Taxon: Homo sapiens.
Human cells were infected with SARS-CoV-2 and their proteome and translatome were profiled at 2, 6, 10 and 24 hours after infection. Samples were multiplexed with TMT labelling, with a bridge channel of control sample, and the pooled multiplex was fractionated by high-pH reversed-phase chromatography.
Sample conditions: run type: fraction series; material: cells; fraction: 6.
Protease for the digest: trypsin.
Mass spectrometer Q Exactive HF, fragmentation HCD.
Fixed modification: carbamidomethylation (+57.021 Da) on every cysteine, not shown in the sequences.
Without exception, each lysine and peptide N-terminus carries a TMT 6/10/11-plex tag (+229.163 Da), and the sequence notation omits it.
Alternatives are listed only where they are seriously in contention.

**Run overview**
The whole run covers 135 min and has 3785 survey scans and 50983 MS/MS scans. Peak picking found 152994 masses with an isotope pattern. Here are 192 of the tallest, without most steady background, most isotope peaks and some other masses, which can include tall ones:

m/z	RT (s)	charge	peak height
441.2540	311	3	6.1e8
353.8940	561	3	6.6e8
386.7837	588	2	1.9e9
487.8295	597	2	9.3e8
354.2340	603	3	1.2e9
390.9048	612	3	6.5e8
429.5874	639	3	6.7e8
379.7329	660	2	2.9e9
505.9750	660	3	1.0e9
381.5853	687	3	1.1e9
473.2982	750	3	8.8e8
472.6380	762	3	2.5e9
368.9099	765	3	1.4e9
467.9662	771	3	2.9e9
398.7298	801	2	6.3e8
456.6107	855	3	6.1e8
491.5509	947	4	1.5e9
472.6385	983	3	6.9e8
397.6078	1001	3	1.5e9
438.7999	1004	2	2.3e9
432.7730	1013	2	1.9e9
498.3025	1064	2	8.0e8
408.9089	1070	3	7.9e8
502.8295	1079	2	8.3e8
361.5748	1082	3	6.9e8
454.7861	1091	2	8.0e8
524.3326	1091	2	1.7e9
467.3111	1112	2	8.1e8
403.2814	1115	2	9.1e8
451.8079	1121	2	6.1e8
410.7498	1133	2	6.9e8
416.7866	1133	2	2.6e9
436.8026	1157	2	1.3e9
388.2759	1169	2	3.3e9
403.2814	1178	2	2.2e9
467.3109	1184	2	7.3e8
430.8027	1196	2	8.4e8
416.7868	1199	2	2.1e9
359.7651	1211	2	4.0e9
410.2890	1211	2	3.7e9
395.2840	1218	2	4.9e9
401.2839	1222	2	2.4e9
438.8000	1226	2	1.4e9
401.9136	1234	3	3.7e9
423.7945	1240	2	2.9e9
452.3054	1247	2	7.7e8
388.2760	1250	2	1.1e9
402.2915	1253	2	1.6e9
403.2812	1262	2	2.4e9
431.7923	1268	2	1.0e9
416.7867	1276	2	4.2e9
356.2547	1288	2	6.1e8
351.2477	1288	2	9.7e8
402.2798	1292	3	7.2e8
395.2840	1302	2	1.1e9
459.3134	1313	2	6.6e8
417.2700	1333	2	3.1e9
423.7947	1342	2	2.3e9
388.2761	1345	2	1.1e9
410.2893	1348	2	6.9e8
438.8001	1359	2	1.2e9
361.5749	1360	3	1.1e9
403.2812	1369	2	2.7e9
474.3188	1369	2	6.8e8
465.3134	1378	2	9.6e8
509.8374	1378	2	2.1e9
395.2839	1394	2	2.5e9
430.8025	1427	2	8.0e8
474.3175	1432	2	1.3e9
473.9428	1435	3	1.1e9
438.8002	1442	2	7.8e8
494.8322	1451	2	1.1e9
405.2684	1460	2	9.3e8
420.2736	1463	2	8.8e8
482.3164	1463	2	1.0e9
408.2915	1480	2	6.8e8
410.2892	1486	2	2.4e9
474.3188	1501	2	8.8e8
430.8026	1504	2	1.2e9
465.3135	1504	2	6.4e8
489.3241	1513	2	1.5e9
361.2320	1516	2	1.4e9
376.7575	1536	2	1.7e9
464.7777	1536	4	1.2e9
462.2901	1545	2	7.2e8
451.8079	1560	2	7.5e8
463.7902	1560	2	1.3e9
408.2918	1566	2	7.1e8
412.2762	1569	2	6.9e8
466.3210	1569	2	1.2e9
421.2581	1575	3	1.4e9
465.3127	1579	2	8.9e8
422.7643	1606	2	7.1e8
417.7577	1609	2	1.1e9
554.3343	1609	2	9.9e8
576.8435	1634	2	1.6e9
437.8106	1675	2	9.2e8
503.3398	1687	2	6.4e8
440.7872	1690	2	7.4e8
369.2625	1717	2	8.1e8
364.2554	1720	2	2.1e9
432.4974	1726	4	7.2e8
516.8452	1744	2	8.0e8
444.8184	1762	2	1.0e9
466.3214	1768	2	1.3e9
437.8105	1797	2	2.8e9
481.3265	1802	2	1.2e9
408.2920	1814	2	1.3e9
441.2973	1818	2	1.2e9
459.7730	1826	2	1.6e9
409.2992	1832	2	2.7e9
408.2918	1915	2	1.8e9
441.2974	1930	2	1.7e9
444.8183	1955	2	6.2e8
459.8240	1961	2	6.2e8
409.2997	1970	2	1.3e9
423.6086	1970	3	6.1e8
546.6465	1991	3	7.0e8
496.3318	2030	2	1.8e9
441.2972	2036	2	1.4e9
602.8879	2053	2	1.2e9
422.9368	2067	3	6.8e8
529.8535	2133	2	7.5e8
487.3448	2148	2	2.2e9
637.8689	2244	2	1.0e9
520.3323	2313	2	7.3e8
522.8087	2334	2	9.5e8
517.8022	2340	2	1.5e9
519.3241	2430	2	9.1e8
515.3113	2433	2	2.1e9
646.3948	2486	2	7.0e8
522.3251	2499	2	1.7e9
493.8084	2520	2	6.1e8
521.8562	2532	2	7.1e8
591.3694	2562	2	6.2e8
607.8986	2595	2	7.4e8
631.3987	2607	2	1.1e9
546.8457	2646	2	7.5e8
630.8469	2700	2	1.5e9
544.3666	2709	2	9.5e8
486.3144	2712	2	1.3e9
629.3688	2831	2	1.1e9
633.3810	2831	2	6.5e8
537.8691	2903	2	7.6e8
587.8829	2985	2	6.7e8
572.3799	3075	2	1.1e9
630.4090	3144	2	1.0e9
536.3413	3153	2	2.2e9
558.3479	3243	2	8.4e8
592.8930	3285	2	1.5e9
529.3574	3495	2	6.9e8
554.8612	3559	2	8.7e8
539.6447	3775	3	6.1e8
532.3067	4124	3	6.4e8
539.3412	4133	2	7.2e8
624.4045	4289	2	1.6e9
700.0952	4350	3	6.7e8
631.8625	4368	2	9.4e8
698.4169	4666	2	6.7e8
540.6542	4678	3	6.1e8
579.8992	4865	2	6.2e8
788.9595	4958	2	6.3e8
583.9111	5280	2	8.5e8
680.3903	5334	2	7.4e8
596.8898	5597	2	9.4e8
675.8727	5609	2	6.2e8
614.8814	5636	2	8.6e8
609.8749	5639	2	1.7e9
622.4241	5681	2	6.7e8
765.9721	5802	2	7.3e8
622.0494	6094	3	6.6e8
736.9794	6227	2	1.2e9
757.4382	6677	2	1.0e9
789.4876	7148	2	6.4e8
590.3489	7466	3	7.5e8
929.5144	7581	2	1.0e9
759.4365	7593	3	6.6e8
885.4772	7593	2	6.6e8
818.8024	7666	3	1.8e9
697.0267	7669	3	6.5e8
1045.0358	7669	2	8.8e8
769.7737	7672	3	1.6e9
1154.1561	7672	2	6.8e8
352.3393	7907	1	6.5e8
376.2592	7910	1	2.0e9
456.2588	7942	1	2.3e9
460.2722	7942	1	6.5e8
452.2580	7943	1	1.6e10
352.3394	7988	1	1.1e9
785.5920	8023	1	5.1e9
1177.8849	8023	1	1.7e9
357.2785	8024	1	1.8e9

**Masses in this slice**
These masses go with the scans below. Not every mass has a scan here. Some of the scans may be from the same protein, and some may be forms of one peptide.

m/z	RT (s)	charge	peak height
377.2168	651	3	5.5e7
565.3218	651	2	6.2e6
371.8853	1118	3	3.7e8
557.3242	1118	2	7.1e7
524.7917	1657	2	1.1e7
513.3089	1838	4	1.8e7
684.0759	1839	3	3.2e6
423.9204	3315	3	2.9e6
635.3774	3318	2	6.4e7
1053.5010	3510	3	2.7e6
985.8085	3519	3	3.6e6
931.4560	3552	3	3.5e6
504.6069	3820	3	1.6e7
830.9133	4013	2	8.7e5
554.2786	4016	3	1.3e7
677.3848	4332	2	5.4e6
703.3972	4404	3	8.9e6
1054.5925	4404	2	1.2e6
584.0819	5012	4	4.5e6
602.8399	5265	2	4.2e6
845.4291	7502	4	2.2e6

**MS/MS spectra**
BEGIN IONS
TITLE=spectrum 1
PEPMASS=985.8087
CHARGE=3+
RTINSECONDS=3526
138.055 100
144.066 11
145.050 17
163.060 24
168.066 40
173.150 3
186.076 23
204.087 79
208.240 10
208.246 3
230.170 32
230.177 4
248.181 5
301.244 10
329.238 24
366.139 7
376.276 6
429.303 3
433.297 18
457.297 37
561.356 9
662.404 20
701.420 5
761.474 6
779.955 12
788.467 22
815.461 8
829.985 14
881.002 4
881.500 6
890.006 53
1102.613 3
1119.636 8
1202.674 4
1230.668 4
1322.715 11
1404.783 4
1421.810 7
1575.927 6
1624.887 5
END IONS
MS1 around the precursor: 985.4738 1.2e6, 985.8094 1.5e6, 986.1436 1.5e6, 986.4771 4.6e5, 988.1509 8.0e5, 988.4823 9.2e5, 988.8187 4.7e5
Fragment annotation: 138.055 is HexNAc fragment oxonium | 144.066 is HexNAc fragment oxonium | 168.066 is HexNAc-2H2O oxonium | 186.076 is HexNAc-H2O oxonium | 204.087 is HexNAc oxonium | 230.170 is tag ion | 301.244 is a1 | 329.238 is b1 | 366.139 is HexHexNAc oxonium | 376.276 is y1 | 429.303 is a2 | 433.297 is y2 | 457.297 is b2 | 561.356 is y3 | 662.404 is y4 | 701.420 is b4 | 761.474 is y5 | 788.467 is Y0^2 | 815.461 is b5 | 890.006 is Y1^2 | 1102.613 is y8-NH3 | 1119.636 is y8 | 1230.668 is y9-NH3 | 1575.927 is Y0
Peptide matches: {"VQPFN(HexNAc2Hex6)VTQGK via the M+1 peak": "fairly high, 90%"}

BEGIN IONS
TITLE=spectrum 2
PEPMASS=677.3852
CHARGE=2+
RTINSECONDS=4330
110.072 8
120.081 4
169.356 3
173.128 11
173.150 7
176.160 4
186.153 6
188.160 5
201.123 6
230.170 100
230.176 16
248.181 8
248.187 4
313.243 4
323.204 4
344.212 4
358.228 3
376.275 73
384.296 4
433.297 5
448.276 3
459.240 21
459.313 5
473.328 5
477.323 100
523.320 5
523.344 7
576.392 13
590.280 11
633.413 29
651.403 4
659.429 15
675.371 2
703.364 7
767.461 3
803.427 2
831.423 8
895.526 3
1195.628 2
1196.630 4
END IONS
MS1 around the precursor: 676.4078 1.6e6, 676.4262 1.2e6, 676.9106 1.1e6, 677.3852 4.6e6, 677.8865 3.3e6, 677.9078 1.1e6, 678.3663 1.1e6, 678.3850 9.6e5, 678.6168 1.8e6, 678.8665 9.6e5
Fragment annotation: 120.081 is immonium F | 230.170 is tag ion | 344.212 is b1 | 376.275 is y1 | 459.240 is b2 | 523.344 is y2 | 590.280 is b3 | 651.403 is y3 | 675.371 is a4 | 703.364 is b4 | 803.427 is a5 | 831.423 is b5 | 895.526 is y5
Peptide matches: {"NDMLQFK": "high, 99%"}

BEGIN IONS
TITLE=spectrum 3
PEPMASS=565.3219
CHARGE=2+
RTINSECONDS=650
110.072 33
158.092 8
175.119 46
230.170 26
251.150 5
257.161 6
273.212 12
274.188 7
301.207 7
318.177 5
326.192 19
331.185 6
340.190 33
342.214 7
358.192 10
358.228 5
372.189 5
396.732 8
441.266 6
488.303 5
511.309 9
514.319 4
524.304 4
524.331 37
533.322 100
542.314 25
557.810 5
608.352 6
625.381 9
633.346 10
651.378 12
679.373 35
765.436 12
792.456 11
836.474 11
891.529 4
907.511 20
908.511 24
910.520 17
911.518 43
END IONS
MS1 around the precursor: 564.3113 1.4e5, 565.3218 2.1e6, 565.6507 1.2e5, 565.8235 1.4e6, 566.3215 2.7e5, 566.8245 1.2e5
Fragment annotation: 110.072 is immonium H | 158.092 is y1-NH3 | 175.119 is y1 | 230.170 is tag ion | 257.161 is y2-NH3 | 273.212 is a1 | 274.188 is y2 | 301.207 is b1 | 358.228 is b2 | 372.189 is b5^2 | 441.266 is b3-CH4SO | 524.331 is y4 | 533.322 is p-CH4SO^2 | 542.314 is b4-CH4SO | 608.352 is y5-NH3 | 625.381 is y5 | 679.373 is b5-CH4SO | 765.436 is y7-CH4SO | 792.456 is b6-CH4SO | 891.529 is b7-CH4SO
Peptide matches: {"AGM(ox)THIVR": "high, 99%"}

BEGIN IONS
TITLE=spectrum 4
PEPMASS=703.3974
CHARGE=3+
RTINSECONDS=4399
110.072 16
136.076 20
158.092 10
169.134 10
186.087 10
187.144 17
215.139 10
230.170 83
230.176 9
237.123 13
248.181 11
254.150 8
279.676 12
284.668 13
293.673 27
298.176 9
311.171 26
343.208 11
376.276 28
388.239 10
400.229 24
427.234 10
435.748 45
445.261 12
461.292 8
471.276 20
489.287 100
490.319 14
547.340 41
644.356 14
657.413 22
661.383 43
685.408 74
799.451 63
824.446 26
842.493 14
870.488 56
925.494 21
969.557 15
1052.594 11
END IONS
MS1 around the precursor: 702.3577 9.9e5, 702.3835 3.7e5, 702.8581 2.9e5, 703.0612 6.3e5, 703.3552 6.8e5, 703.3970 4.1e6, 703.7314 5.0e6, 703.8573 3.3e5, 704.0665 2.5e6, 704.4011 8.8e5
Fragment annotation: 136.076 is immonium Y | 158.092 is internal NA-CO | 186.087 is internal NA | 187.144 is internal TL-CO | 215.139 is internal TL | 230.170 is tag ion | 298.176 is internal TPV | 311.171 is internal PVN | 376.276 is y1 | 388.239 is b2 | 461.292 is a3 | 471.276 is b3-H2O | 489.287 is b3 | 490.319 is y2 | 547.340 is y3 | 644.356 is y4-NH3 | 657.413 is a5 | 661.383 is y4 | 685.408 is b5 | 799.451 is b6 | 824.446 is y5 | 842.493 is a7 | 870.488 is b7 | 925.494 is y6 | 969.557 is b8 | 1052.594 is b9-H2O
Peptide matches: {"GTTPVNAVTLTYNGNK": "high, 99%"}

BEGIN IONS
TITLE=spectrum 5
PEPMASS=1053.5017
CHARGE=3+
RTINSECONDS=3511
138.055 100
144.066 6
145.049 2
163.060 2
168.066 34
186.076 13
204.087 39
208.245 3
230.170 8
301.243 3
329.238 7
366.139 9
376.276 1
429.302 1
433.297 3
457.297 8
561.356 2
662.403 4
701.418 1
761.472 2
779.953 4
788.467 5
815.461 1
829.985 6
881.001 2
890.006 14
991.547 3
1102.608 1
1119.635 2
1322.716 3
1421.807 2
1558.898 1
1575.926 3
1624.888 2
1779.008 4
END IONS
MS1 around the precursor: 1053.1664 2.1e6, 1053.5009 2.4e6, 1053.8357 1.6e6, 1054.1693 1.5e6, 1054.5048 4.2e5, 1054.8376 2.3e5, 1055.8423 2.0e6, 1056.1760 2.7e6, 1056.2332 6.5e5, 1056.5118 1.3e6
Fragment annotation: 138.055 is HexNAc fragment oxonium | 144.066 is HexNAc fragment oxonium | 168.066 is HexNAc-2H2O oxonium | 186.076 is HexNAc-H2O oxonium | 204.087 is HexNAc oxonium | 230.170 is tag ion | 301.243 is a1 | 329.238 is b1 | 366.139 is HexHexNAc oxonium | 376.276 is y1 | 429.302 is a2 | 433.297 is y2 | 457.297 is b2 | 561.356 is y3 | 662.403 is y4 | 701.418 is b4 | 761.472 is y5 | 788.467 is Y0^2 | 815.461 is b5 | 890.006 is Y1^2 | 991.547 is Y2^2 | 1102.608 is y8-NH3 | 1119.635 is y8 | 1575.926 is Y0 | 1779.008 is Y1
Peptide matches: {"VQPFN(HexNAc3Hex6)VTQGK via the M+1 peak": "fairly high, 90%"}

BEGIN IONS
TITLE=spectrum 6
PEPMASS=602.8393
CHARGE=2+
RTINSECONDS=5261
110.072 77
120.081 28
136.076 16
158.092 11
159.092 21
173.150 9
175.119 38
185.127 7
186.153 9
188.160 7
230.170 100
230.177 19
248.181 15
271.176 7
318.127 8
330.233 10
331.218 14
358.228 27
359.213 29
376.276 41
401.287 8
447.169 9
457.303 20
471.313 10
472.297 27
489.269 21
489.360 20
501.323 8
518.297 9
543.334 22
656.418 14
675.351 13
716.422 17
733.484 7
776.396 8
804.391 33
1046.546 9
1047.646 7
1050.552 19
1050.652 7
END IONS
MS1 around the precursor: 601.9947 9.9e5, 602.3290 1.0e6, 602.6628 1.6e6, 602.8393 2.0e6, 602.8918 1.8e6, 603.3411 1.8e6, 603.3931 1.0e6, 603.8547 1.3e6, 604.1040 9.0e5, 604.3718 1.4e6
Fragment annotation: 158.092 is y1-NH3 | 159.092 is immonium W | 175.119 is y1 | 230.170 is tag ion | 271.176 is y2-NH3 | 330.233 is a1 | 358.228 is b1 | 401.287 is y3 | 447.169 is internal MWE | 489.269 is b2 | 675.351 is b3 | 776.396 is a4 | 804.391 is b4
Peptide matches: {"QMWEILR": "high, 99%"}

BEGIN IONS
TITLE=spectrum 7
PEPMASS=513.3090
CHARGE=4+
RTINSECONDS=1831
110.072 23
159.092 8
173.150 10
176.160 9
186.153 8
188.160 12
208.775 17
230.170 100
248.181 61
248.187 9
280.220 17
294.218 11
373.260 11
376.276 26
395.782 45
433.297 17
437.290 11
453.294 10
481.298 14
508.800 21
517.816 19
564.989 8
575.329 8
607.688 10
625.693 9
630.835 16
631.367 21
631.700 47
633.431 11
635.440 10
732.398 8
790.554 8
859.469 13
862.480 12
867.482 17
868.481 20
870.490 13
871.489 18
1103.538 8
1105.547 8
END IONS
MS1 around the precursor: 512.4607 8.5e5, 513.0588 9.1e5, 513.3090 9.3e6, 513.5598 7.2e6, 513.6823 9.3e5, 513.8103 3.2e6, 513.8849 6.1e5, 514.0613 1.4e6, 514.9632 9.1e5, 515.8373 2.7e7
Fragment annotation: 159.092 is immonium W | 230.170 is tag ion | 294.218 is b1^2 | 376.276 is y1 | 395.782 is y3^2 | 453.294 is y4^2 | 508.800 is b4^2 | 517.816 is y5^2 | 575.329 is y6^2 | 630.835 is b6^2 | 732.398 is y8^2 | 790.554 is y3
Peptide matches: {"KWQDEDGKK": "high, 98%"}

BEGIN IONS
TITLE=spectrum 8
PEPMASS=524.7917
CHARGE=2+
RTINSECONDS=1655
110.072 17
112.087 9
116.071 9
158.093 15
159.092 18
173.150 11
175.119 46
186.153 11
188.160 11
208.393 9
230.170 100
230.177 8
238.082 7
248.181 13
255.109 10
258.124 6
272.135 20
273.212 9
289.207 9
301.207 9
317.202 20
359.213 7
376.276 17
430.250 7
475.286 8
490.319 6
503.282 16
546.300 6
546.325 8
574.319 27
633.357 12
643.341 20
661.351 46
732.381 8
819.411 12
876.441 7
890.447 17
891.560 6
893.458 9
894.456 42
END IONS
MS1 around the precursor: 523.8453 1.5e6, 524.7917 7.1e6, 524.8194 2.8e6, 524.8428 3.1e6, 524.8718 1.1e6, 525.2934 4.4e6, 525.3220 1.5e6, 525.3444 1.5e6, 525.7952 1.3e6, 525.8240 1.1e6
Fragment annotation: 112.087 is immonium R-NH3 | 158.093 is y1-NH3 | 159.092 is immonium W | 175.119 is y1 | 230.170 is tag ion | 258.124 is internal WA | 272.135 is y2-NH3 | 289.207 is a1 | 317.202 is b1 | 475.286 is a2 | 503.282 is b2 | 546.300 is y5 | 546.325 is a3 | 574.319 is b3 | 633.357 is a4 | 643.341 is b4-H2O | 661.351 is b4 | 732.381 is y6
Peptide matches: {"SWASVNR": "high, 99%"}

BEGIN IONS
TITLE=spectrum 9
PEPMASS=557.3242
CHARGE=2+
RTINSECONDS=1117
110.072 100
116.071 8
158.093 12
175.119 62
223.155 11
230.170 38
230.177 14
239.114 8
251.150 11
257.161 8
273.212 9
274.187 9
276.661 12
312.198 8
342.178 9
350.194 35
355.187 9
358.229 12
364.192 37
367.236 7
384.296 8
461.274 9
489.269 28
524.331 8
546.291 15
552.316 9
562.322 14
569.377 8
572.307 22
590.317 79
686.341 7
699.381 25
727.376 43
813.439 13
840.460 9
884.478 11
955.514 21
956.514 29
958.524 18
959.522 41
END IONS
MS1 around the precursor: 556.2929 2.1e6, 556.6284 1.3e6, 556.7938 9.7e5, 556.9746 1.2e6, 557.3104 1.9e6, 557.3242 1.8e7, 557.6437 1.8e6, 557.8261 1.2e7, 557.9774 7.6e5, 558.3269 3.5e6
Compared with scan 3, this peptide measures about 16.00 Da lighter. The peaks in common include that scan's b2, y1, y2 and y4. Shifted by that mass, divided by the ion's charge: that scan's b5^2 to 364.192.
Fragment annotation: 110.072 is immonium H | 158.093 is y1-NH3 | 175.119 is y1 | 223.155 is internal HI-CO | 230.170 is tag ion | 239.114 is internal TH | 251.150 is internal HI | 257.161 is y2-NH3 | 273.212 is a1 | 274.187 is y2 | 355.187 is b5-H2O^2 | 358.229 is b2 | 364.192 is b5^2 | 461.274 is a3 | 489.269 is b3 | 524.331 is y4 | 562.322 is a4 | 572.307 is b4-H2O | 590.317 is b4 | 699.381 is a5 | 727.376 is b5 | 813.439 is y7 | 840.460 is b6
Peptide matches: {"AGMTHIVR": "high, 99%"}

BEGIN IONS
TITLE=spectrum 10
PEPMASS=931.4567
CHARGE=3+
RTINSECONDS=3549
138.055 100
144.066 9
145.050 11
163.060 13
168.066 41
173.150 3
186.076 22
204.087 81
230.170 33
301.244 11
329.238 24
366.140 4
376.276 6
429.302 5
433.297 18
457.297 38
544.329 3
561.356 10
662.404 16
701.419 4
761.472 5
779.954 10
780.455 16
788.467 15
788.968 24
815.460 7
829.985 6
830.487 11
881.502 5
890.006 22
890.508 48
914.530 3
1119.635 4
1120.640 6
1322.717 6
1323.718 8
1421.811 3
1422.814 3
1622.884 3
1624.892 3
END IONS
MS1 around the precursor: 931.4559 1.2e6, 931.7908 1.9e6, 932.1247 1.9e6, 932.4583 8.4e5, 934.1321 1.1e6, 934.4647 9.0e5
Fragment annotation: 138.055 is HexNAc fragment oxonium | 144.066 is HexNAc fragment oxonium | 168.066 is HexNAc-2H2O oxonium | 186.076 is HexNAc-H2O oxonium | 204.087 is HexNAc oxonium | 230.170 is tag ion | 301.244 is a1 | 329.238 is b1 | 366.140 is HexHexNAc oxonium | 376.276 is y1 | 429.302 is a2 | 433.297 is y2 | 457.297 is b2 | 544.329 is y3-NH3 | 561.356 is y3 | 662.404 is y4 | 701.419 is b4 | 761.472 is y5 | 788.467 is Y0^2 | 788.968 is Y0^2 isotope | 815.460 is b5 | 890.006 is Y1^2 | 914.530 is b6 | 1119.635 is y8
Peptide matches: {"VQPFN(HexNAc2Hex5)VTQGK": "fairly high, 90%"}

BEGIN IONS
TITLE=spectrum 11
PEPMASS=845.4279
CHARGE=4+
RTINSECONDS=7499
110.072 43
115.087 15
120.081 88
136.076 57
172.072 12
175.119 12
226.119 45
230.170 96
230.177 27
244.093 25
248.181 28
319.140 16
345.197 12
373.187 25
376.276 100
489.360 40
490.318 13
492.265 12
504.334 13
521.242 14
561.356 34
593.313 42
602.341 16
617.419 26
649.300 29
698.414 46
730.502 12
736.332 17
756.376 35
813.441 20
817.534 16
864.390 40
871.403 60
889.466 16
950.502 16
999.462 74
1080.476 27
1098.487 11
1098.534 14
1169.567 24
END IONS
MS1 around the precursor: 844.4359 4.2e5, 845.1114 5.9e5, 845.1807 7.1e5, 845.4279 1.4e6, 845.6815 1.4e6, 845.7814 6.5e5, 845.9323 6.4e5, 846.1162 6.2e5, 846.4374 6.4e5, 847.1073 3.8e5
Fragment annotation: 110.072 is immonium H | 120.081 is immonium F | 136.076 is immonium Y | 226.119 is internal PQ | 230.170 is tag ion | 244.093 is internal DQ | 345.197 is b1 | 373.187 is internal PQF | 376.276 is y1 | 492.265 is b2 | 504.334 is y2 | 561.356 is y3 | 593.313 is b3 | 698.414 is y4 | 756.376 is b4 | 813.441 is y5 | 871.403 is b5 | 889.466 is y13^2 | 950.502 is y6 | 999.462 is b6 | 1098.534 is b7 | 1169.567 is b8
Peptide matches: {"DFTYDQVAFN(deam)GLPQFVQDLHDHGQK": "fairly high, 85%", "something else": "very low, 15%"}

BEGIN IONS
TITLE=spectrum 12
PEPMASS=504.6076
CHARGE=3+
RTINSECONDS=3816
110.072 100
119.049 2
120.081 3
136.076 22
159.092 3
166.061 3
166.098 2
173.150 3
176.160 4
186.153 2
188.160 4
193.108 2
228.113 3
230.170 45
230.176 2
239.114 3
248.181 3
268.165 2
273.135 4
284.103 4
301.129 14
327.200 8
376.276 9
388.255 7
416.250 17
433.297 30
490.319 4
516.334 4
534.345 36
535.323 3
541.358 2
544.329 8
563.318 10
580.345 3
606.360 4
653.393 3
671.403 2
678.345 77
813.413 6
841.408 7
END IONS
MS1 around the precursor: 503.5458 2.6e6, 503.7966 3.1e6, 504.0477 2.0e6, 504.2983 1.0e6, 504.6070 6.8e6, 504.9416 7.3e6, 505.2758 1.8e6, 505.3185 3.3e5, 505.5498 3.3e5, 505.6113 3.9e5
Fragment annotation: 110.072 is immonium H | 120.081 is immonium F | 136.076 is immonium Y | 159.092 is immonium W | 230.170 is tag ion | 239.114 is internal HT | 273.135 is internal YH-CO | 301.129 is internal YH | 327.200 is y4-H2O^2 | 376.276 is y1 | 388.255 is a1 | 416.250 is b1 | 433.297 is y2 | 516.334 is y3-H2O | 534.345 is y3 | 535.323 is a2 | 563.318 is b2 | 653.393 is y4-H2O | 671.403 is y4 | 678.345 is b3 | 813.413 is a4 | 841.408 is b4
Peptide matches: {"WFDYHTGK": "high, 99%"}

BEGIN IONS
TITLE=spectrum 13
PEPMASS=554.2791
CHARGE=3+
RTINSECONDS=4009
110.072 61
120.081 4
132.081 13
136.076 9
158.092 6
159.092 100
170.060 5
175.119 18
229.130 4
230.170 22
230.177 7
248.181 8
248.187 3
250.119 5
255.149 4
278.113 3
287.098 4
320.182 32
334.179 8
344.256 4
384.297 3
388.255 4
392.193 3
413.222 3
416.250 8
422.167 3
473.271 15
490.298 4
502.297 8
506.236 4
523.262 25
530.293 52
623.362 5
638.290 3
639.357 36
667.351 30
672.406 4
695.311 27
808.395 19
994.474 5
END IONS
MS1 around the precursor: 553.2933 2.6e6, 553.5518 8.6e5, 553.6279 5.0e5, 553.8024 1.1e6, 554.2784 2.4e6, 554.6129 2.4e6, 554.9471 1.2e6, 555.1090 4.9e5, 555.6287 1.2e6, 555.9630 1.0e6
Fragment annotation: 110.072 is immonium H | 136.076 is immonium Y | 158.092 is y1-NH3 | 159.092 is immonium W | 175.119 is y1 | 229.130 is y2-NH3 | 230.170 is tag ion | 250.119 is internal NY-CO | 278.113 is internal NY | 287.098 is internal GDN | 334.179 is b4^2 | 388.255 is a1 | 392.193 is y3-NH3 | 416.250 is b1 | 473.271 is b2 | 502.297 is a3 | 506.236 is y4-NH3 | 523.262 is y4 | 530.293 is b3 | 638.290 is y5 | 639.357 is a4 | 667.351 is b4 | 695.311 is y6 | 808.395 is y7 | 994.474 is y8
Peptide matches: {"WGGHWLGDNYAR": "high, 99%"}

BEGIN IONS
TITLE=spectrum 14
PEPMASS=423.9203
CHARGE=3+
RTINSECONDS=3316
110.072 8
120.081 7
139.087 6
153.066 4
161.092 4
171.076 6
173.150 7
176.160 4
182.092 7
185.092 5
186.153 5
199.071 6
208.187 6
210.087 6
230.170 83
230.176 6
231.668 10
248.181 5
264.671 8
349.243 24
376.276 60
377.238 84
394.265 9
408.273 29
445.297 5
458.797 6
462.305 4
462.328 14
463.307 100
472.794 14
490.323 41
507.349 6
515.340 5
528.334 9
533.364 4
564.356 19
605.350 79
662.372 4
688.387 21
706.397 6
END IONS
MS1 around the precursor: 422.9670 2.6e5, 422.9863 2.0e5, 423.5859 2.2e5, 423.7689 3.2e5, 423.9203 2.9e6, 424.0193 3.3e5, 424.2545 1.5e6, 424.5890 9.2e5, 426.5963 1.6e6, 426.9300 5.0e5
Fragment annotation: 120.081 is immonium F | 230.170 is tag ion | 349.243 is a1 | 376.276 is y1 | 377.238 is b1 | 445.297 is y2-H2O | 462.328 is a2 | 463.307 is y2 | 490.323 is b2 | 564.356 is y3 | 605.350 is b3 | 688.387 is b4-H2O | 706.397 is b4
Peptide matches: {"FIDTTSK": "high, 99%"}

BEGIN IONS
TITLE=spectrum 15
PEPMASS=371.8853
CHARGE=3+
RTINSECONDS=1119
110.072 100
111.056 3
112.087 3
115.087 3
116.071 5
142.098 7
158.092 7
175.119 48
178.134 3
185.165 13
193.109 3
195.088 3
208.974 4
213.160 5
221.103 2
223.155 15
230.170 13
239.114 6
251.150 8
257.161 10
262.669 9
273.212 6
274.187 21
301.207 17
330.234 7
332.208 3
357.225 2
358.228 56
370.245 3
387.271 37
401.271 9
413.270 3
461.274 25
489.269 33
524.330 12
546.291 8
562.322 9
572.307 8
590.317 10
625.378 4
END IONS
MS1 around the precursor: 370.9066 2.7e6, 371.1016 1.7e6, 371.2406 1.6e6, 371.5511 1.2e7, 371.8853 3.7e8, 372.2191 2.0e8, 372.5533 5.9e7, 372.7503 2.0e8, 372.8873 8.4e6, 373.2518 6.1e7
Same neutral mass as scan 9, in a different charge state and at about the same time. Recurring here: scan 9's b2, b3, b4, y1, y2 and y4.
Fragment annotation: 110.072 is immonium H | 112.087 is immonium R-NH3 | 158.092 is y1-NH3 | 175.119 is y1 | 185.165 is internal IV-CO | 213.160 is internal IV | 221.103 is internal TH-H2O | 223.155 is internal HI-CO | 230.170 is tag ion | 239.114 is internal TH | 251.150 is internal HI | 257.161 is y2-NH3 | 262.669 is y4^2 | 273.212 is a1 | 274.187 is y2 | 301.207 is b1 | 330.234 is a2 | 358.228 is b2 | 370.245 is y3-NH3 | 387.271 is y3 | 461.274 is a3 | 489.269 is b3 | 524.330 is y4 | 562.322 is a4 | 572.307 is b4-H2O | 590.317 is b4 | 625.378 is y5
Peptide matches: {"AGMTHIVR": "high, 99%"}

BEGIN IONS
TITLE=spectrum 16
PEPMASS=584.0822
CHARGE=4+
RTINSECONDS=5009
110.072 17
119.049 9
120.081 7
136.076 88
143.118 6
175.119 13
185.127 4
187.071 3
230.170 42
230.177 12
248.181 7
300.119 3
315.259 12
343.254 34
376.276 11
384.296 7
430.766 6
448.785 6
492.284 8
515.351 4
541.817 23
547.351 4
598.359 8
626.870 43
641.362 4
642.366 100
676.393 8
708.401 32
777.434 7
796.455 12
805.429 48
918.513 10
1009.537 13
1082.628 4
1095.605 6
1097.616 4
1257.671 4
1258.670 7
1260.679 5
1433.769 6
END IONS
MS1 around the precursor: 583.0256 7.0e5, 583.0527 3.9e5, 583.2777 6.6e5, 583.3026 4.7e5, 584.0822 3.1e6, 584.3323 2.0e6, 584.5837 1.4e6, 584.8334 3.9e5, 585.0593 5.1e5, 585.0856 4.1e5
Fragment annotation: 110.072 is immonium H | 136.076 is immonium Y | 175.119 is y1 | 187.071 is internal GE | 230.170 is tag ion | 300.119 is internal PSD | 315.259 is a1 | 343.254 is b1 | 448.785 is y5^2 | 515.351 is y2-NH3 | 541.817 is y7^2 | 598.359 is y8^2 | 626.870 is y9^2 | 642.366 is b4 | 708.401 is y10^2 | 777.434 is a5 | 805.429 is b5 | 918.513 is b6 | 1082.628 is y7
Peptide matches: {"LPSDYIYGIGEQVHKR": "high, 99%"}

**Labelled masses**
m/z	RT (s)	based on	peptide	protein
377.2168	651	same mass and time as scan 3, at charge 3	AGM(ox)THIVR	RPL3
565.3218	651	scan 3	AGM(ox)THIVR	RPL3
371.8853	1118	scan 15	AGMTHIVR	RPL3
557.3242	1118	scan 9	AGMTHIVR	RPL3
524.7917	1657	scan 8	SWASVNR	PUM3 (or a close relative)
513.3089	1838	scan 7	KWQDEDGKK	RPL3
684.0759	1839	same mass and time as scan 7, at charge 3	KWQDEDGKK	RPL3
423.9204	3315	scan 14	FIDTTSK	RPL3 (or a close relative)
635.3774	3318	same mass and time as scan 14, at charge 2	FIDTTSK	RPL3 (or a close relative)
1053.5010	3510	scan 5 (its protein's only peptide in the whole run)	VQPFN(HexNAc3Hex6)VTQGK via the M+1 peak	LAMP2 (rests on one peptide)
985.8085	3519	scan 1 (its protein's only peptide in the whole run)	VQPFN(HexNAc2Hex6)VTQGK via the M+1 peak	LAMP2 (rests on one peptide)
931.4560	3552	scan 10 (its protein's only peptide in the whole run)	VQPFN(HexNAc2Hex5)VTQGK	LAMP2 (rests on one peptide)
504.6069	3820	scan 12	WFDYHTGK	SI
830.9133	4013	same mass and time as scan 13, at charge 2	WGGHWLGDNYAR	SI
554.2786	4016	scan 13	WGGHWLGDNYAR	SI
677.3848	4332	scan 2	NDMLQFK	SI
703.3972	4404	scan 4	GTTPVNAVTLTYNGNK	SI
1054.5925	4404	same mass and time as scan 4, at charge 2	GTTPVNAVTLTYNGNK	SI
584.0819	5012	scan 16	LPSDYIYGIGEQVHKR	SI
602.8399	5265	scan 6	QMWEILR	PUM3
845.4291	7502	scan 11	DFTYDQVAFN(deam)GLPQFVQDLHDHGQK	SI

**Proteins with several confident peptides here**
- Scans 2, 4, 11, 12, 13 and 16: 6 peptides of Sucrase-isomaltase, intestinal (SI, P14410). These scans cover residues 233-248, 397-421, 1027-1033, 1493-1504, 1656-1663 and 1778-1793 of its 1827 residues.
- Scans 3, 7, 9, 14 and 15: 3 peptides of Large ribosomal subunit protein uL3 (RPL3, P39023). These scans cover residues 51-58, 136-144 and 367-373 of its 403 residues. 1 of the peptides could also come from a close relative.
- Scans 6 and 8: 2 peptides of Pumilio homolog 3 (PUM3, Q15397). These scans cover residues 140-146 and 592-598 of its 648 residues. 1 of the peptides could also come from a close relative.